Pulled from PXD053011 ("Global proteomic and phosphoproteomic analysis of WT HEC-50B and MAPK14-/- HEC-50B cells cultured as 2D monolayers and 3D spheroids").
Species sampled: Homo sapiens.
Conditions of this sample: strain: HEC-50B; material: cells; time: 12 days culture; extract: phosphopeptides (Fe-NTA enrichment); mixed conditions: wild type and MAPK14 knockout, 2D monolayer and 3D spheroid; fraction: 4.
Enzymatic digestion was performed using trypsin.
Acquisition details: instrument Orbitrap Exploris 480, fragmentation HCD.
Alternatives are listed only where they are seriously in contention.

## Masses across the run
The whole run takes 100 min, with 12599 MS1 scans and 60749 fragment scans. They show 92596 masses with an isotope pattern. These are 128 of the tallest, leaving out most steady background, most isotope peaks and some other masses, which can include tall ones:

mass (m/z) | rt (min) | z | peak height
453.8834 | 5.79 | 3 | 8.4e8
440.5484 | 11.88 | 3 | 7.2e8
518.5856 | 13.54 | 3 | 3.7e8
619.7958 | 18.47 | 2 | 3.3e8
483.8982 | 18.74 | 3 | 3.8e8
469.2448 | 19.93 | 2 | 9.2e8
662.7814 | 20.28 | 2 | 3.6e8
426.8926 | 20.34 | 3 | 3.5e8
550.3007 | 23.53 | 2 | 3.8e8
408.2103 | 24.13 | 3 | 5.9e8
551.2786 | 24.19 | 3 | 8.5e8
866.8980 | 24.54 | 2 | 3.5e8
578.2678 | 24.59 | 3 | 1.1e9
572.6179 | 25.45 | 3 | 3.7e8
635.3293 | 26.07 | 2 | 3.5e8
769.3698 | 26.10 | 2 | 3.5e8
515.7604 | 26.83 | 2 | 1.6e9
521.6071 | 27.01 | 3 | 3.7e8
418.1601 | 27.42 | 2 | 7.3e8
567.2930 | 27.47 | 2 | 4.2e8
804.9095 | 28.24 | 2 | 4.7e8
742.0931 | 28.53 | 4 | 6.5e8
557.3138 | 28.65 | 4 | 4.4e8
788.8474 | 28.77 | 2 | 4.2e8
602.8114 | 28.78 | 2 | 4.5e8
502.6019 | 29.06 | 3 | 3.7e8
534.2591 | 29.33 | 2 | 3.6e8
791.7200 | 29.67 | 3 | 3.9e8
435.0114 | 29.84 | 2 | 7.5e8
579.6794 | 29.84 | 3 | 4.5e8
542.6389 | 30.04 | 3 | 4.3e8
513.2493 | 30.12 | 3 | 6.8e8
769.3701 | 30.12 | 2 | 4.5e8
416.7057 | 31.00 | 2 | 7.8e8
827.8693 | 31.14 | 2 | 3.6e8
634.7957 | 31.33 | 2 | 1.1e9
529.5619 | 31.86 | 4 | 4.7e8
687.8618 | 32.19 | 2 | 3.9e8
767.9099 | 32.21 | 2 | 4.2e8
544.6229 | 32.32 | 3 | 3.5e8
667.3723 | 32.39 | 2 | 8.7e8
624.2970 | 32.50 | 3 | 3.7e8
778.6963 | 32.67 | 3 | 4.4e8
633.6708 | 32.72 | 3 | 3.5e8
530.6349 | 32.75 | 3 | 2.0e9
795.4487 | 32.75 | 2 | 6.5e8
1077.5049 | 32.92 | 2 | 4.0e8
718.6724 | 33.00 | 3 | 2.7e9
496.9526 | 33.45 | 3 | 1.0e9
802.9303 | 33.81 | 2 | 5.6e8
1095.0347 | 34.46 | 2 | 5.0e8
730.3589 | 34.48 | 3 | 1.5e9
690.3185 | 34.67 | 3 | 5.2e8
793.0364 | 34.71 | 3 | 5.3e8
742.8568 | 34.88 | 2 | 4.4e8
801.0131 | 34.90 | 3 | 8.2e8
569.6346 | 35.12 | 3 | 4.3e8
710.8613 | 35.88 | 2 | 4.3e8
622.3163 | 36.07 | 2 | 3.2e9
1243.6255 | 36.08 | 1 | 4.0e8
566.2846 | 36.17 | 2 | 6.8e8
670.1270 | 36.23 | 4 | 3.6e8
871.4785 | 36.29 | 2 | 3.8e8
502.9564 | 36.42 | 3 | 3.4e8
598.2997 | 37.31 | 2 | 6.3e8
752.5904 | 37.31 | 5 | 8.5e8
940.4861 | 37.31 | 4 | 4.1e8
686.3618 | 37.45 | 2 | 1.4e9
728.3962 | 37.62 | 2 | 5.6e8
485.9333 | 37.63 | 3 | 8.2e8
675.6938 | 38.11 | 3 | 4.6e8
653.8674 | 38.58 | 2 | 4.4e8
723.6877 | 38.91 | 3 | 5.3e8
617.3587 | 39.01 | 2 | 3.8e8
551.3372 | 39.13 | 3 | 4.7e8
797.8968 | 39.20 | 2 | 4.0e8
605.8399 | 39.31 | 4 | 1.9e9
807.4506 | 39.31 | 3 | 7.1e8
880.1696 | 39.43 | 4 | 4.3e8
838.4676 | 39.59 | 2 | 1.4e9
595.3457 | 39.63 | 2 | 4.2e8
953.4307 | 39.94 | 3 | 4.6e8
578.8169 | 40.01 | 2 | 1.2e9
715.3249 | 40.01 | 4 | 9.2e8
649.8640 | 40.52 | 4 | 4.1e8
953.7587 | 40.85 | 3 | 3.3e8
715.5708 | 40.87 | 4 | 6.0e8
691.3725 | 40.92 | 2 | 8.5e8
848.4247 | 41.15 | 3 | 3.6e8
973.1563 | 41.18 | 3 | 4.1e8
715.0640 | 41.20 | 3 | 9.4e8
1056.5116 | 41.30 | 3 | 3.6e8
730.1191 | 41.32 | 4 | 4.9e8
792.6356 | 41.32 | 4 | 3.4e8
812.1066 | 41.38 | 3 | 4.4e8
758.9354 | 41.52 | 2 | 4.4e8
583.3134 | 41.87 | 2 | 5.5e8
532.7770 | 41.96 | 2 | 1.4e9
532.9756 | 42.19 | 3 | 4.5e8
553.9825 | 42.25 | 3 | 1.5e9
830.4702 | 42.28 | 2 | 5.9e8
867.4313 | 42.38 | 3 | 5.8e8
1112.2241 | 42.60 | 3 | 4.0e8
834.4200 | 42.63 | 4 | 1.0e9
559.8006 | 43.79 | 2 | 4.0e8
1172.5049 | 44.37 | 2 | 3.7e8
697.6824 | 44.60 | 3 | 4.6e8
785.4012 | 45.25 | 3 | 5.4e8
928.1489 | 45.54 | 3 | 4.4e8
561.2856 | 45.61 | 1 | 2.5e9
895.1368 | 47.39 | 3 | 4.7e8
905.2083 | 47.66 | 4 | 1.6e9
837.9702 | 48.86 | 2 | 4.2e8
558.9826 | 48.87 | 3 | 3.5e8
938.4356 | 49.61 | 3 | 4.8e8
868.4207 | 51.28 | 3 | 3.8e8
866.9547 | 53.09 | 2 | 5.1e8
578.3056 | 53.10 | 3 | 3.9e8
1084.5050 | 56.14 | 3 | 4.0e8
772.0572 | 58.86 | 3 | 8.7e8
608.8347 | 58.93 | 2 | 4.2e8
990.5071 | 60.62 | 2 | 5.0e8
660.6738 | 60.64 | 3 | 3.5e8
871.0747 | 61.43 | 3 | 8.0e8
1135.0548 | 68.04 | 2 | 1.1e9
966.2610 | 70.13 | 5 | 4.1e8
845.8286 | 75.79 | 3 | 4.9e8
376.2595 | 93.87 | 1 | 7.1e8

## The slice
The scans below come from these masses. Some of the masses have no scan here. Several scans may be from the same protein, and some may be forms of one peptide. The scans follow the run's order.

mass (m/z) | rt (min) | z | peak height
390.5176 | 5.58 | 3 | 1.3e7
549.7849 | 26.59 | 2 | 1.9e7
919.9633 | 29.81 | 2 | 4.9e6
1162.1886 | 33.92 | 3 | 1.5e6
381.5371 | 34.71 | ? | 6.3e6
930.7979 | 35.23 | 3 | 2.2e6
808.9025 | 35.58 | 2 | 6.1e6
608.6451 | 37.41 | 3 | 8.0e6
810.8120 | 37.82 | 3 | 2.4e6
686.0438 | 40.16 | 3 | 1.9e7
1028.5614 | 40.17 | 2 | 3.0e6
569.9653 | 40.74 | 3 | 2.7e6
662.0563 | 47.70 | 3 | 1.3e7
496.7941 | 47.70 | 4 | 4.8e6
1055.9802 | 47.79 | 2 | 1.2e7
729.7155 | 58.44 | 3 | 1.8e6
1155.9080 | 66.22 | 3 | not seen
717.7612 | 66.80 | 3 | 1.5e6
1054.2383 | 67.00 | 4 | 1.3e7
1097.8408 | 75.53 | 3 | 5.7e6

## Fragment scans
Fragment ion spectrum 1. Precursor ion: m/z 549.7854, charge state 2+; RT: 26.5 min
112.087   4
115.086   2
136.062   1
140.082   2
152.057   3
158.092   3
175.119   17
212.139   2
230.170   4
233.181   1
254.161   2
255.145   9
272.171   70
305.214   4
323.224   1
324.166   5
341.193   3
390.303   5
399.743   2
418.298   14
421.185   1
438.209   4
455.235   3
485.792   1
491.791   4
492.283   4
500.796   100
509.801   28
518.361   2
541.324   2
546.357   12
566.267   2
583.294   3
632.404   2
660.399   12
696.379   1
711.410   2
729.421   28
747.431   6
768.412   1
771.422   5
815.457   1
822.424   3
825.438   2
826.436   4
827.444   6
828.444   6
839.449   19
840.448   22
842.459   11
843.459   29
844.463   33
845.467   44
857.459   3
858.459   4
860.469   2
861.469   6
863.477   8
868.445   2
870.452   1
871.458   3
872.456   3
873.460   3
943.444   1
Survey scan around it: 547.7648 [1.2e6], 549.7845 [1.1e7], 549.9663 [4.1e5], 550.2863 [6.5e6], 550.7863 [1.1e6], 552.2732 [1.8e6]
Match: (+304.21)-LQGGS(+79.97)PR
Confidence: 0.75
From: Collagen alpha-1(XX) chain (COL20A1, Q9P218), if the peptide is right
Matched peaks: 175.119 = y(1), 272.171 = y(2), 418.298 = b(1), 546.357 = b(2), 660.399 = b(4), 158.092 = y(1)-NH3, 254.161 = y(2)-H2O, 255.145 = y(2)-NH3, 341.193 = y(3)-H3PO4, 455.235 = y(5)-H3PO4, 583.294 = y(6)-H3PO4, 729.421 = b(5)-H3PO4, 390.303 = a(1), 518.361 = a(2), 632.404 = a(4), 500.796 = prec-H3PO4++, 112.087 = imm(R-NH3), 305.214 = cleaved tag

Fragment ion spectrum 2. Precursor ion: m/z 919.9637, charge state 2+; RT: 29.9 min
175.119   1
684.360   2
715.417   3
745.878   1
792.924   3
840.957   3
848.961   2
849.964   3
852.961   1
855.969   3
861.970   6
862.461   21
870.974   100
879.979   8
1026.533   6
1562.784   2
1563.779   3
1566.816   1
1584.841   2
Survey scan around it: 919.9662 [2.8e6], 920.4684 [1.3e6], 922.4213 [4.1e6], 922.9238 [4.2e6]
Match: (+304.21)-S(+79.97)AGGRPGSGPQLGTGR
Confidence: 0.60
From: PDZ domain-containing protein GIPC1 (GIPC1, O14908), if the peptide is right
Matched peaks: 175.119 = y(1), 1026.533 = y(11), 684.360 = y(15)++, 715.417 = b(5)-H3PO4, 1566.816 = b(15)-H3PO4, 870.974 = prec-H3PO4++

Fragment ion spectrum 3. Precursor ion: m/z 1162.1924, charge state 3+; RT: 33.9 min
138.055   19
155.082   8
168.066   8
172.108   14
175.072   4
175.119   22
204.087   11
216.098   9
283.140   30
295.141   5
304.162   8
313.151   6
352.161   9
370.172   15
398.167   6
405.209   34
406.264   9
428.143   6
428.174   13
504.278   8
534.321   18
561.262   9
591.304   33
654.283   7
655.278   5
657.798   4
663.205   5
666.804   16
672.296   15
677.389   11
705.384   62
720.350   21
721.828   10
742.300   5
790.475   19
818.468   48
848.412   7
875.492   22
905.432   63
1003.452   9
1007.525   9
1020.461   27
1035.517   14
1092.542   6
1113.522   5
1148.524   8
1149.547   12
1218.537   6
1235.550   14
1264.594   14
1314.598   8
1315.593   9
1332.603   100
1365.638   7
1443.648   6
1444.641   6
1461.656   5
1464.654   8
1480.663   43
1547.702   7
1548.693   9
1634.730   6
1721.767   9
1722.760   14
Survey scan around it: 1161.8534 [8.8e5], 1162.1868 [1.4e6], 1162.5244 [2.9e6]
Match: (+304.21)-TQGNIGC(+57.02)GGDTDPGQSSSQPSQDGQESVTER with an M+1 precursor
Confidence: 0.98
From: Mediator of RNA polymerase II transcription subunit 13-like (MED13L, Q71F56)
Matched peaks: 175.119 = y(1), 304.162 = y(2), 405.209 = y(3), 504.278 = y(4), 591.304 = y(5), 720.350 = y(6), 848.412 = y(7), 905.432 = y(8), 1020.461 = y(9), 1148.524 = y(10), 1235.550 = y(11), 1332.603 = y(12), 666.804 = y(12)++, 1547.702 = y(14), 1721.767 = y(16), 406.264 = b(1), 534.321 = b(2), 705.384 = b(4), 818.468 = b(5), 875.492 = b(6), 1035.517 = b(7), 1092.542 = b(8), 1264.594 = b(10), 1365.638 = b(11), 1480.663 = b(12), 1634.730 = b(14), 352.161 = y(6)-NH3++, 1218.537 = y(11)-NH3, 1314.598 = y(12)-H2O, 1315.593 = y(12)-NH3, 657.798 = y(12)-H2O++, 1443.648 = y(13)-NH3, 721.828 = y(13)-H2O++, 677.389 = a(4), 790.475 = a(5), 1007.525 = a(7), 155.082 = internal-PG, 175.072 = internal-SS, 216.098 = internal-QS, 283.140 = internal-PGQ, 295.141 = internal-SQP-H2O, 313.151 = internal-SQP, 370.172 = internal-PGQS, 398.167 = internal-DPGQ, 1444.641 = y(13)-NH3 isotope, 1548.693 = y(14) isotope, 1722.760 = y(16) isotope

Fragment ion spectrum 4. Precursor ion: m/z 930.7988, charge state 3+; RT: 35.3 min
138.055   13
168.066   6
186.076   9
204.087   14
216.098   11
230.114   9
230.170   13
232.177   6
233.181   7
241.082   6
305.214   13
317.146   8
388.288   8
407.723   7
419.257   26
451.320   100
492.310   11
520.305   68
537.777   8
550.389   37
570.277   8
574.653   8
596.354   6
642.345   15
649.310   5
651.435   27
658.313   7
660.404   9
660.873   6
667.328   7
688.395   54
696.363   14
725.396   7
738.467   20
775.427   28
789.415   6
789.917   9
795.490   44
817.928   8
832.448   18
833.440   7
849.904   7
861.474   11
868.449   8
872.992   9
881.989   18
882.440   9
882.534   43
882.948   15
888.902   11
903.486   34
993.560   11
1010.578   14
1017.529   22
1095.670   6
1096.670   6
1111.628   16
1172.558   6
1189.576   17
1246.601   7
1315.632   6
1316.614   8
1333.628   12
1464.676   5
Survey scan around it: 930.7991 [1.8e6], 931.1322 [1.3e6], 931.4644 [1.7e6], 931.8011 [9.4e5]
Match: (+304.21)-NTPASGANGDGSMSQTQSGSTVK(+304.21)
Confidence: 0.99
From: Protease 1 (P15636, Achromobacter lyticus), a common contaminant
Matched peaks: 451.320 = y(1), 550.389 = y(2), 651.435 = y(3), 738.467 = y(4), 795.490 = y(5), 1010.578 = y(7), 1111.628 = y(8), 419.257 = b(1), 520.305 = b(2), 688.395 = b(4), 775.427 = b(5), 832.448 = b(6), 903.486 = b(7), 1017.529 = b(8), 1189.576 = b(10), 1246.601 = b(11), 1333.628 = b(12), 1464.676 = b(13), 993.560 = y(7)-NH3, 1172.558 = b(10)-NH3, 1316.614 = b(12)-NH3, 492.310 = a(2), 660.404 = a(4), 216.098 = internal-SQ, 230.114 = internal-QT, 317.146 = internal-SQT, 305.214 = cleaved tag

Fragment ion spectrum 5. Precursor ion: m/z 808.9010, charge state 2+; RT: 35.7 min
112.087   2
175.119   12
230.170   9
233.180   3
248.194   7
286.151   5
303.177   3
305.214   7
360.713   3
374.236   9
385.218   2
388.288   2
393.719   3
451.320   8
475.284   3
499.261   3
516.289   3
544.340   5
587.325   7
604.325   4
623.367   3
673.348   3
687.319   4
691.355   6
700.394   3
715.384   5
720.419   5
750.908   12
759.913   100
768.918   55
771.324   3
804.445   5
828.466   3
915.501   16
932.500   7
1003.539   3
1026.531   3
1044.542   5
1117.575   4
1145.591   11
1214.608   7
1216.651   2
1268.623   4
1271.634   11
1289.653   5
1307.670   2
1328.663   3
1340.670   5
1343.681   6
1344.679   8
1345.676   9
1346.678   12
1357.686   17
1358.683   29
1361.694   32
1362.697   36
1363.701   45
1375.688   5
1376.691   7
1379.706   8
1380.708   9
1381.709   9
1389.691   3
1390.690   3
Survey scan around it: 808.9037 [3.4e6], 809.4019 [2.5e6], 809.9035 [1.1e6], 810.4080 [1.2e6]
Match: (+304.21)-S(+79.97)TESLQANVQR
Confidence: 0.99
From: Large ribosomal subunit protein eL13 (RPL13, P26373)
Matched peaks: 175.119 = y(1), 303.177 = y(2), 516.289 = y(4), 587.325 = y(5), 715.384 = y(6), 828.466 = y(7), 915.501 = y(8), 1044.542 = y(9), 1145.591 = y(10), 286.151 = y(2)-NH3, 385.218 = y(3)-NH3, 499.261 = y(4)-NH3, 1026.531 = y(9)-H2O, 475.284 = b(2)-H3PO4, 604.325 = b(3)-H3PO4, 691.355 = b(4)-H3PO4, 771.324 = b(4)-H2O, 804.445 = b(5)-H3PO4, 932.500 = b(6)-H3PO4, 1003.539 = b(7)-H3PO4, 1117.575 = b(8)-H3PO4, 1216.651 = b(9)-H3PO4, 759.913 = prec-H3PO4++, 112.087 = imm(R-NH3), 305.214 = cleaved tag

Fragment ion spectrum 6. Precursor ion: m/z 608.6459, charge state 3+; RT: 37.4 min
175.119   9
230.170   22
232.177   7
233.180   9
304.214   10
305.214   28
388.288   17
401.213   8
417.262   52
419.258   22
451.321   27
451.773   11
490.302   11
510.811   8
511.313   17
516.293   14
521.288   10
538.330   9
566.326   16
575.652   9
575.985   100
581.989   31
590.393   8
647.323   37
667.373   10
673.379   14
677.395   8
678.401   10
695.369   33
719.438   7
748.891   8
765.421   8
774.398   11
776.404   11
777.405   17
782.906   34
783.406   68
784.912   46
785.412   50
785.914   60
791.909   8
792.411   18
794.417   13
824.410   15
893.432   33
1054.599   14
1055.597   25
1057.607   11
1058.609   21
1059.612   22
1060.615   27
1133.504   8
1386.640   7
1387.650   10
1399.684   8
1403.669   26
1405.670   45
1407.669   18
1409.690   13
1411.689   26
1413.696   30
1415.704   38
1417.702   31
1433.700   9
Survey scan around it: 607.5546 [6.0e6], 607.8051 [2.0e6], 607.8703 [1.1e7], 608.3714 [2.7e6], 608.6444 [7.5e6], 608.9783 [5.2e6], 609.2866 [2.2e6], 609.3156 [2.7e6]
Match: (+304.21)-NFEES(+79.97)PERK(+304.21)
Confidence: 0.99
From: Protein lin-54 homolog (LIN54, Q6MZP7)
Matched peaks: 451.321 = y(1), 304.214 = y(2)++, 417.262 = y(4)++, 1405.670 = y(8), 419.258 = b(1), 566.326 = b(2), 695.369 = b(3), 824.410 = b(4), 590.393 = y(2)-NH3, 719.438 = y(3)-NH3, 451.773 = y(5)-H3PO4++, 516.293 = y(6)-H3PO4++, 1387.650 = y(8)-H2O, 893.432 = b(5)-H3PO4, 538.330 = a(2), 667.373 = a(3), 575.985 = prec-H3PO4+++, 305.214 = cleaved tag

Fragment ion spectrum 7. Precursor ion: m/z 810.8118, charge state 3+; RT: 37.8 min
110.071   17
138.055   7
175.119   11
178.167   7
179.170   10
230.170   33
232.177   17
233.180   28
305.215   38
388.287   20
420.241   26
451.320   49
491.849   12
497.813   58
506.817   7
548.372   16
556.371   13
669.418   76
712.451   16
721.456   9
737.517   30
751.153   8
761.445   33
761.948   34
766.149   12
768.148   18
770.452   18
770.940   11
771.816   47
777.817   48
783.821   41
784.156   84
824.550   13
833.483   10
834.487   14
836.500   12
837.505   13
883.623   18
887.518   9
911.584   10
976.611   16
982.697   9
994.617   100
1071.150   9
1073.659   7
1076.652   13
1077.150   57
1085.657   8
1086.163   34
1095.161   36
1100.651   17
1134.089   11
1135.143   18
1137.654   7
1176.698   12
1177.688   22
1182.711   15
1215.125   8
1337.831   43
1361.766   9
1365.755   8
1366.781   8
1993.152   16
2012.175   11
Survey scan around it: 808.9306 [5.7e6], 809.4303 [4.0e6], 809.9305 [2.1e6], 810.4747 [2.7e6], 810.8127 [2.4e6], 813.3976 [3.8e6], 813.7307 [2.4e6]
Match: (+304.21)-K(+304.21)SST(+79.97)PEEVK(+304.21)K(+304.21) with an M+1 precursor
Confidence: 0.99
From: Cofilin-1 (CFL1, P23528)
Matched peaks: 451.320 = y(1), 883.623 = y(2), 982.697 = y(3), 491.849 = y(3)++, 556.371 = y(4)++, 1337.831 = y(6), 669.418 = y(6)++, 737.517 = b(1), 824.550 = b(2), 911.584 = b(3), 994.617 = b(4)-H3PO4, 497.813 = b(4)-H3PO4++, 777.817 = prec-H3PO4+++, 887.518 = internal-PEEVK(+304.21), 305.215 = cleaved tag

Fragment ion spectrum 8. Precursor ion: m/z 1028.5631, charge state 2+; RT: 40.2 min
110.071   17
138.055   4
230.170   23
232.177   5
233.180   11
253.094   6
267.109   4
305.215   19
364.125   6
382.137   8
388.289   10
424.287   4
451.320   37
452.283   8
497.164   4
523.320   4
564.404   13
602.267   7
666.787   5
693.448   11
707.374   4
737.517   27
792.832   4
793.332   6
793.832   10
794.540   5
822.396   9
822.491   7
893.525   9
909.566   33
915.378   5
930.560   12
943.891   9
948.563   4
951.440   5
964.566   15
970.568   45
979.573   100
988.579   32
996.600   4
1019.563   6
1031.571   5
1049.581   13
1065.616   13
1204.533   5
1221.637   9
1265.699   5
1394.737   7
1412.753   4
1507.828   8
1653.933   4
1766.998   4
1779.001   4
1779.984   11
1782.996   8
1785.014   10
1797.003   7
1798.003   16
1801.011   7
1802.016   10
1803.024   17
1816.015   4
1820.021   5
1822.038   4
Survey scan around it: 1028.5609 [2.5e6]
Match: (+304.21)-K(+304.21)GDSS(+79.97)AEELK(+304.21)
Confidence: 0.95
From: Large ribosomal subunit protein eL13 (RPL13, P26373)
Matched peaks: 451.320 = y(1), 564.404 = y(2), 693.448 = y(3), 822.491 = y(4), 893.525 = y(5), 737.517 = b(1), 794.540 = b(2), 909.566 = b(3), 996.600 = b(4), 1049.581 = y(7)-H3PO4, 1221.637 = y(9)-H3PO4, 1065.616 = b(5)-H3PO4, 1265.699 = b(7)-H3PO4, 1394.737 = b(8)-H3PO4, 1507.828 = b(9)-H3PO4, 979.573 = prec-H3PO4++, 1019.563 = prec-H2O++, 305.215 = cleaved tag

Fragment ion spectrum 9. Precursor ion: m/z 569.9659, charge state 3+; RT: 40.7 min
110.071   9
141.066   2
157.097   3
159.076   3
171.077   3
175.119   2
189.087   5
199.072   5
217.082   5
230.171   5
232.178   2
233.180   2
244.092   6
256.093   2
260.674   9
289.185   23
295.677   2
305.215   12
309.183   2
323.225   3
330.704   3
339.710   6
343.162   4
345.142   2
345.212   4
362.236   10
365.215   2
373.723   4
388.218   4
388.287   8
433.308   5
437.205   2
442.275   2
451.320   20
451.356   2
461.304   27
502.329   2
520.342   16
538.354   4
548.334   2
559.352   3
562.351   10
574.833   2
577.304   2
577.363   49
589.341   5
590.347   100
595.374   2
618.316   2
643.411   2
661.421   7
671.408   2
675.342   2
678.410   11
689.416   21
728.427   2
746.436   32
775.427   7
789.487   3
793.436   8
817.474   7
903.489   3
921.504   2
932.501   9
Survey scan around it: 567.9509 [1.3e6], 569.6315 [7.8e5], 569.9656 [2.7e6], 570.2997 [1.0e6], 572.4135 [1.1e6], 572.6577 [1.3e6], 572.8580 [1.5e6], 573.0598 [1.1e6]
Match: (+304.21)-GVEVGADTGS(+79.97)K(+304.21)
Confidence: 0.99
From: Chromodomain-helicase-DNA-binding protein 7 (CHD7, Q9P2D1)
Matched peaks: 451.320 = y(1), 618.316 = y(2), 675.342 = y(3), 362.236 = b(1), 461.304 = b(2), 590.347 = b(3), 689.416 = b(4), 746.436 = b(5), 817.474 = b(6), 932.501 = b(7), 520.342 = y(2)-H3PO4, 260.674 = y(2)-H3PO4++, 577.363 = y(3)-H3PO4, 289.185 = y(3)-H3PO4++, 678.410 = y(4)-H3PO4, 339.710 = y(4)-H3PO4++, 793.436 = y(5)-H3PO4, 437.205 = y(5)-H2O++, 921.504 = y(7)-H3PO4, 671.408 = b(4)-H2O, 728.427 = b(5)-H2O, 433.308 = a(2), 562.351 = a(3), 661.421 = a(4), 141.066 = internal-TG-H2O, 157.097 = internal-VG, 159.076 = internal-TG, 189.087 = internal-DT-CO, 199.072 = internal-DT-H2O, 217.082 = internal-DT, 244.092 = internal-GAD, 343.162 = internal-VGAD, 345.142 = internal-GADT, 305.215 = cleaved tag

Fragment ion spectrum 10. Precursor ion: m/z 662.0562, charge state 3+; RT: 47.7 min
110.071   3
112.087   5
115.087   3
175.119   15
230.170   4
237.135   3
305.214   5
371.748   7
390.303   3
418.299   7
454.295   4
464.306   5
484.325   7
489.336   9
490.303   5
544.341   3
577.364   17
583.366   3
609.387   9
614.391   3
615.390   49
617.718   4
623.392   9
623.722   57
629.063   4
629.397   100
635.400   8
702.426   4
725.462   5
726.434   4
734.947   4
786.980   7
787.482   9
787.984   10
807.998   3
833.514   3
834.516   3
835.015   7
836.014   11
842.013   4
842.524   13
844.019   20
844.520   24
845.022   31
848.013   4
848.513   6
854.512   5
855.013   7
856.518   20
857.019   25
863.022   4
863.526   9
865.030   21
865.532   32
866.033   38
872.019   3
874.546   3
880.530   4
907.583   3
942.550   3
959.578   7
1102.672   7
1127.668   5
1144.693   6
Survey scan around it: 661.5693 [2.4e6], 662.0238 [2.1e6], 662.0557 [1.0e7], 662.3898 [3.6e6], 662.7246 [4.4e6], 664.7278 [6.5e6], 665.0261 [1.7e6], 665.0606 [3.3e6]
Match: (+304.21)-IAPRPAS(+79.97)GPIRPIVR
Confidence: 0.85
From: Large ribosomal subunit protein eL13 (RPL13, P26373)
Matched peaks: 175.119 = y(1), 484.325 = y(4), 907.583 = y(8), 454.295 = y(8)++, 418.299 = b(1), 489.336 = b(2), 371.748 = b(4)++, 1144.693 = y(11)-H3PO4, 734.947 = y(14)-H3PO4++, 725.462 = b(4)-NH3, 490.303 = b(7)-H3PO4++, 390.303 = a(1), 629.397 = prec-H3PO4+++, 112.087 = imm(R-NH3), 305.214 = cleaved tag

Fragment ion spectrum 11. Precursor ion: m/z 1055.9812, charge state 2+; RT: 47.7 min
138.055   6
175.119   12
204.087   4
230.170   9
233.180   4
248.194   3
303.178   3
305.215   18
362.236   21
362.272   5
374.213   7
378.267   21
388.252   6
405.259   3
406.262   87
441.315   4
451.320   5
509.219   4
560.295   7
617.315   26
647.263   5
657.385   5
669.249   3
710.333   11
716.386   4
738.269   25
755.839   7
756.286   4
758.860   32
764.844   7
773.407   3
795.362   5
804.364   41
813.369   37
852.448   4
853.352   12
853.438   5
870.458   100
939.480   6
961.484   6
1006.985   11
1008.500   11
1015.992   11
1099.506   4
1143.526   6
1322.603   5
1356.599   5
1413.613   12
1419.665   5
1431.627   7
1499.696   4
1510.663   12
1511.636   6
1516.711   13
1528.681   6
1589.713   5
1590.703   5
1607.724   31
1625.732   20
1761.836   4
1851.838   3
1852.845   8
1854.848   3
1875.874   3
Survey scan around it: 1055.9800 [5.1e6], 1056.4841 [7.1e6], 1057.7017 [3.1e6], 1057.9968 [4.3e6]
Match: (+304.21)-TPPGPC(+57.02)C(+57.02)S(+79.97)PGVGWAQR
Confidence: 0.99
From: Cytoplasmic tRNA 2-thiolation protein 2 (CTU2, Q2VPK5)
Matched peaks: 175.119 = y(1), 303.178 = y(2), 374.213 = y(3), 560.295 = y(4), 617.315 = y(5), 716.386 = y(6), 773.407 = y(7), 870.458 = y(8), 853.352 = y(15)++, 406.262 = b(1), 657.385 = b(4), 853.438 = y(8)-NH3, 939.480 = y(9)-H3PO4, 1099.506 = y(10)-H3PO4, 1356.599 = y(12)-H3PO4, 1413.613 = y(13)-H3PO4, 1510.663 = y(14)-H3PO4, 755.839 = y(14)-H3PO4++, 1607.724 = y(15)-H3PO4, 804.364 = y(15)-H3PO4++, 1143.526 = b(8)-H3PO4, 378.267 = a(1), 1006.985 = prec-H3PO4++, 509.219 = internal-PPGPC(+57.02), 669.249 = internal-PPGPC(+57.02)C(+57.02), 305.215 = cleaved tag

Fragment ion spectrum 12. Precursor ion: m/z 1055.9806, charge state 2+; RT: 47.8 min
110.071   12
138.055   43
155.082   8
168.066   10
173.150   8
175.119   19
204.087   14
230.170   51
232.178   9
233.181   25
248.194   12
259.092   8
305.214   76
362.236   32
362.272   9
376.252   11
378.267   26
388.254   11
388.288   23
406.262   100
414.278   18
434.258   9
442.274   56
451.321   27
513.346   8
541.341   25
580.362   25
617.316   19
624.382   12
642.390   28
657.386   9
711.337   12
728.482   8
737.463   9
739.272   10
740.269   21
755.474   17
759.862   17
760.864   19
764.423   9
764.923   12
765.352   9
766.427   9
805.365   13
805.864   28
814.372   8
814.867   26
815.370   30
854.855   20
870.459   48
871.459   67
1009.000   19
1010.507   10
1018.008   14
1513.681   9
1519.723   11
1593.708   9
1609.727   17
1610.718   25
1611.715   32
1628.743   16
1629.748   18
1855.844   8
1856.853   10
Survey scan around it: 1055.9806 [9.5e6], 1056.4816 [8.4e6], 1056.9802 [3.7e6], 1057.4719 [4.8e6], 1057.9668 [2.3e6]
The same precursor as scan 11 and at about the same time. The peaks in common include that scan's b(1), b(4), y(1), y(5) and y(8).
Match: (+304.21)-TPPGPC(+57.02)C(+57.02)S(+79.97)PGVGWAQR
Confidence: 0.90
From: Cytoplasmic tRNA 2-thiolation protein 2 (CTU2, Q2VPK5)
Matched peaks: 175.119 = y(1), 617.316 = y(5), 870.459 = y(8), 406.262 = b(1), 657.386 = b(4), 378.267 = a(1), 305.214 = cleaved tag

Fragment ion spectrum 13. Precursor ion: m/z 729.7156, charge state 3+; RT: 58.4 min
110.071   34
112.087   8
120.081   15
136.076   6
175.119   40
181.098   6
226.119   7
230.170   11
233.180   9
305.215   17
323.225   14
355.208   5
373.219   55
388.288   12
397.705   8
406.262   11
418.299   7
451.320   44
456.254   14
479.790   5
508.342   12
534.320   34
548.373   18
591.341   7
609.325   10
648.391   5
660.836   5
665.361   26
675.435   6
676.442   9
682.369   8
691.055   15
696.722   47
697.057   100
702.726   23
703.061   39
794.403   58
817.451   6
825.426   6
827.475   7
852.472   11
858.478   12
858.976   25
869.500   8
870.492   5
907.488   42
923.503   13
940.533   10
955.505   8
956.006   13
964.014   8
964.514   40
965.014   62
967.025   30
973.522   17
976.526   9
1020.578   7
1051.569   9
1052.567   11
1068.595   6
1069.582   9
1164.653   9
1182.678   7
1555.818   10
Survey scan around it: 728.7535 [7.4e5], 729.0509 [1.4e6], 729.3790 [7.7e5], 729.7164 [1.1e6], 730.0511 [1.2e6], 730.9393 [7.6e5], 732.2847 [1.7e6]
Match: (+304.21)-TQMELLQAGLSRT(+79.97)PTR with an M+1 precursor
Confidence: 0.98
From: Chromodomain-helicase-DNA-binding protein 7 (CHD7, Q9P2D1)
Matched peaks: 175.119 = y(1), 373.219 = y(3), 406.262 = b(1), 534.320 = b(2), 665.361 = b(3), 794.403 = b(4), 907.488 = b(5), 1020.578 = b(6), 355.208 = y(3)-H2O, 456.254 = y(4)-H3PO4, 869.500 = y(8)-H3PO4, 940.533 = y(9)-H3PO4, 1068.595 = y(10)-H3PO4, 591.341 = y(11)-H3PO4++, 858.478 = b(13)-H3PO4++, 696.722 = prec-H3PO4+++, 112.087 = imm(R-NH3), 305.215 = cleaved tag, 697.057 = prec-H3PO4+++ isotope, 858.976 = b(13)-H3PO4++ isotope

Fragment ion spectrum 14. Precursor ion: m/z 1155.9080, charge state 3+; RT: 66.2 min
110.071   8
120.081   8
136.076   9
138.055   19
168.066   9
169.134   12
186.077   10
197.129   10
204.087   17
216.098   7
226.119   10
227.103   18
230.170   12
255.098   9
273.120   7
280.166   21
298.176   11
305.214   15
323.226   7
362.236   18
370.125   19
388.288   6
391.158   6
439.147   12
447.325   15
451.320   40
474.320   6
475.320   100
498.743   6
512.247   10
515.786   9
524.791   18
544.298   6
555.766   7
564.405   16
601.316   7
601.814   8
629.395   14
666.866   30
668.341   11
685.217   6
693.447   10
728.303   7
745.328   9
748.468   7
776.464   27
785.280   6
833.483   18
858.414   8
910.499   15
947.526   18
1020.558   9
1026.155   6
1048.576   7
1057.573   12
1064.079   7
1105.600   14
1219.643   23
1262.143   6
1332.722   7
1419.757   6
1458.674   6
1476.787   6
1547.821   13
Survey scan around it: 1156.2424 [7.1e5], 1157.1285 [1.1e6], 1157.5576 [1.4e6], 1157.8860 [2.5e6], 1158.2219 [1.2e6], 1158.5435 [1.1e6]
Match: (+304.21)-GIPGFGNTGNISGAPVTYPSAGAQGVNNTASGNN
Confidence: 0.90
From: ATP-dependent RNA helicase DDX42 (DDX42, Q86XP3)
Matched peaks: 391.158 = y(4), 1458.674 = y(16), 362.236 = b(1), 475.320 = b(2), 629.395 = b(4), 776.464 = b(5), 833.483 = b(6), 947.526 = b(7), 1048.576 = b(8), 1105.600 = b(9), 1219.643 = b(10), 1332.722 = b(11), 1419.757 = b(12), 1476.787 = b(13), 1547.821 = b(14), 447.325 = a(2), 748.468 = a(5), 216.098 = internal-SGA, 226.119 = internal-GAP, 273.120 = internal-GNT, 280.166 = internal-PVT-H2O, 298.176 = internal-PVT, 512.247 = internal-PSAGAQ, 120.081 = imm(F), 136.076 = imm(Y), 305.214 = cleaved tag

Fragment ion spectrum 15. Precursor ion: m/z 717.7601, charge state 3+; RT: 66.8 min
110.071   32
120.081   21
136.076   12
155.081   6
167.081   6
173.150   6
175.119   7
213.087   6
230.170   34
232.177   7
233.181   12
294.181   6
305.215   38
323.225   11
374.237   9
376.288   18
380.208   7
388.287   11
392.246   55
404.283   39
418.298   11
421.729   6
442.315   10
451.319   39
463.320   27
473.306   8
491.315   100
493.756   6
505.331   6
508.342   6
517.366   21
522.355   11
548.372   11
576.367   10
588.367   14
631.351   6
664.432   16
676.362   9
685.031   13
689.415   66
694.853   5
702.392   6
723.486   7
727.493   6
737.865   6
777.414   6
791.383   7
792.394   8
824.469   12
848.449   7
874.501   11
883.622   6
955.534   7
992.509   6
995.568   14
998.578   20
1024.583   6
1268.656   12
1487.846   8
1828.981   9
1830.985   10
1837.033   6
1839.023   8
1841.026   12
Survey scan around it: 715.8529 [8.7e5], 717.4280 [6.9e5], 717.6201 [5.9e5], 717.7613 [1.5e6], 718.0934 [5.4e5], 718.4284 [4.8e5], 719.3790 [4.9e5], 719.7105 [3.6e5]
Match: (+304.21)-VLFC(+57.02)LSEDK(+304.21)K(+304.21)
Confidence: 0.99
From: Cofilin-1 (CFL1, P23528)
Matched peaks: 451.319 = y(1), 883.622 = y(2), 442.315 = y(2)++, 1487.846 = y(7), 874.501 = y(9)++, 404.283 = b(1), 517.366 = b(2), 664.432 = b(3), 824.469 = b(4), 1024.583 = b(6), 1268.656 = b(8), 491.315 = y(3)-NH3++, 376.288 = a(1), 120.081 = imm(F), 305.215 = cleaved tag

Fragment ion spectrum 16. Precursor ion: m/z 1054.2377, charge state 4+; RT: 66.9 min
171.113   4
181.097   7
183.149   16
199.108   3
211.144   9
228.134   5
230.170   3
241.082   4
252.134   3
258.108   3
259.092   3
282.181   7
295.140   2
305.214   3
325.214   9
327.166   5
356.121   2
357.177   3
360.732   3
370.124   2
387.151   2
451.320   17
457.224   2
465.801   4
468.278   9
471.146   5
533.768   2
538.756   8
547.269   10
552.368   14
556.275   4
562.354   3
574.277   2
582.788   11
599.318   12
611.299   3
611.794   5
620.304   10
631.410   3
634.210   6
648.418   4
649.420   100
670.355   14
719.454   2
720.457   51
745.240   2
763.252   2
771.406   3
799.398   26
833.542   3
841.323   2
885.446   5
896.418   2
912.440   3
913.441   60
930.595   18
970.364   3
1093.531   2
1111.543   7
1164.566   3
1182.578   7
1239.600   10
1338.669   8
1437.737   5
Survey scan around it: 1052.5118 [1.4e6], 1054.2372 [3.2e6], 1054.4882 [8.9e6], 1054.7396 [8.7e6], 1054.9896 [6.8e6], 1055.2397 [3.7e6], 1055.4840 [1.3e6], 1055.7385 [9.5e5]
Match: (+304.21)-YMAENPTAGVVQEEEEDNLEYDS(+79.97)DGNPIAPTK(+304.21)
Confidence: 0.70
Other candidates: (+304.21)-YMAENPTAGVVQEEEEDNLEY(+79.97)DSDGNPIAPTK(+304.21), 0.25
From: ATP-dependent RNA helicase DDX42 (DDX42, Q86XP3)
Matched peaks (top candidate): 451.320 = y(1), 552.368 = y(2), 649.420 = y(3), 325.214 = y(3)++, 720.457 = y(4), 360.732 = y(4)++, 833.542 = y(5), 930.595 = y(6), 465.801 = y(6)++, 468.278 = b(1), 599.318 = b(2), 670.355 = b(3), 799.398 = b(4), 913.441 = b(5), 1111.543 = b(7), 1182.578 = b(8), 1239.600 = b(9), 1338.669 = b(10), 1437.737 = b(11), 631.410 = y(3)-H2O, 896.418 = b(5)-NH3, 1093.531 = b(7)-H2O, 1164.566 = b(8)-H2O, 771.406 = a(4), 885.446 = a(5), 171.113 = internal-PT-CO, 181.097 = internal-PT-H2O, 183.149 = internal-PI-CO, 199.108 = internal-PT, 211.144 = internal-PI, 228.134 = internal-VQ, 241.082 = internal-EE-H2O, 258.108 = internal-QE, 259.092 = internal-EE, 282.181 = internal-PIA, 327.166 = internal-PTAG, 357.177 = internal-VQE, 387.151 = internal-QEE, 305.214 = cleaved tag

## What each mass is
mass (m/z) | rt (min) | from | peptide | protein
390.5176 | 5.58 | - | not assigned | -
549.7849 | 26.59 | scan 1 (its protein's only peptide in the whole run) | (+304.21)-LQGGS(+79.97)PR (uncertain) | COL20A1, if the peptide is right (rests on one peptide)
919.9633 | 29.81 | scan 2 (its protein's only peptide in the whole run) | (+304.21)-S(+79.97)AGGRPGSGPQLGTGR (uncertain) | GIPC1, if the peptide is right (rests on one peptide)
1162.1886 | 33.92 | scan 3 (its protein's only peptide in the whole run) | (+304.21)-TQGNIGC(+57.02)GGDTDPGQSSSQPSQDGQESVTER with an M+1 precursor | MED13L (rests on one peptide)
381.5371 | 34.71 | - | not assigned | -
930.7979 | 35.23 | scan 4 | (+304.21)-NTPASGANGDGSMSQTQSGSTVK(+304.21) | Protease 1 (P15636) of Achromobacter lyticus, a contaminant
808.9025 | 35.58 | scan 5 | (+304.21)-S(+79.97)TESLQANVQR | RPL13
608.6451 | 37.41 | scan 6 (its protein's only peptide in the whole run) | (+304.21)-NFEES(+79.97)PERK(+304.21) | LIN54 (rests on one peptide)
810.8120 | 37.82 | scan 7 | (+304.21)-K(+304.21)SST(+79.97)PEEVK(+304.21)K(+304.21) with an M+1 precursor | CFL1
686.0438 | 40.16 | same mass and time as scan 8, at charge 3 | (+304.21)-K(+304.21)GDSS(+79.97)AEELK(+304.21) | RPL13
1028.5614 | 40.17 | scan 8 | (+304.21)-K(+304.21)GDSS(+79.97)AEELK(+304.21) | RPL13
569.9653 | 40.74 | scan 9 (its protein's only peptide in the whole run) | (+304.21)-GVEVGADTGS(+79.97)K(+304.21) | CHD7 (rests on one peptide)
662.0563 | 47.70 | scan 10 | (+304.21)-IAPRPAS(+79.97)GPIRPIVR | RPL13
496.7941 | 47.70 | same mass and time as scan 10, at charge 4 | (+304.21)-IAPRPAS(+79.97)GPIRPIVR | RPL13
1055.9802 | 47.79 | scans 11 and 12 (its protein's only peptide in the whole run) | (+304.21)-TPPGPC(+57.02)C(+57.02)S(+79.97)PGVGWAQR | CTU2 (rests on one peptide)
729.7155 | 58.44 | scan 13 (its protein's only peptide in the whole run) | (+304.21)-TQMELLQAGLSRT(+79.97)PTR with an M+1 precursor | CHD7 (rests on one peptide)
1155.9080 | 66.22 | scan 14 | (+304.21)-GIPGFGNTGNISGAPVTYPSAGAQGVNNTASGNN | DDX42
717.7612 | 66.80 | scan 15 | (+304.21)-VLFC(+57.02)LSEDK(+304.21)K(+304.21) | CFL1
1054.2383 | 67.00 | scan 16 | (+304.21)-YMAENPTAGVVQEEEEDNLEYDS(+79.97)DGNPIAPTK(+304.21) (site uncertain) | DDX42
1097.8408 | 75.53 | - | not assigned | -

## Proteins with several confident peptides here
- Scans 5, 8 and 10: 3 peptides of Large ribosomal subunit protein eL13 (RPL13, P26373). These scans cover residues 46-60, 106-116 and 136-145 of its 211 residues.
- Scans 7 and 15: 2 peptides of Cofilin-1 (CFL1, P23528). These scans cover residues 22-31 and 36-45 of its 166 residues.
- Scans 9 and 13: 2 peptides of Chromodomain-helicase-DNA-binding protein 7 (CHD7, Q9P2D1). These scans cover residues 2220-2230 and 2480-2495 of its 2997 residues.
- Scans 14 and 16: 2 peptides of ATP-dependent RNA helicase DDX42 (DDX42, Q86XP3). These scans cover residues 163-194 and 762-795 of its 938 residues.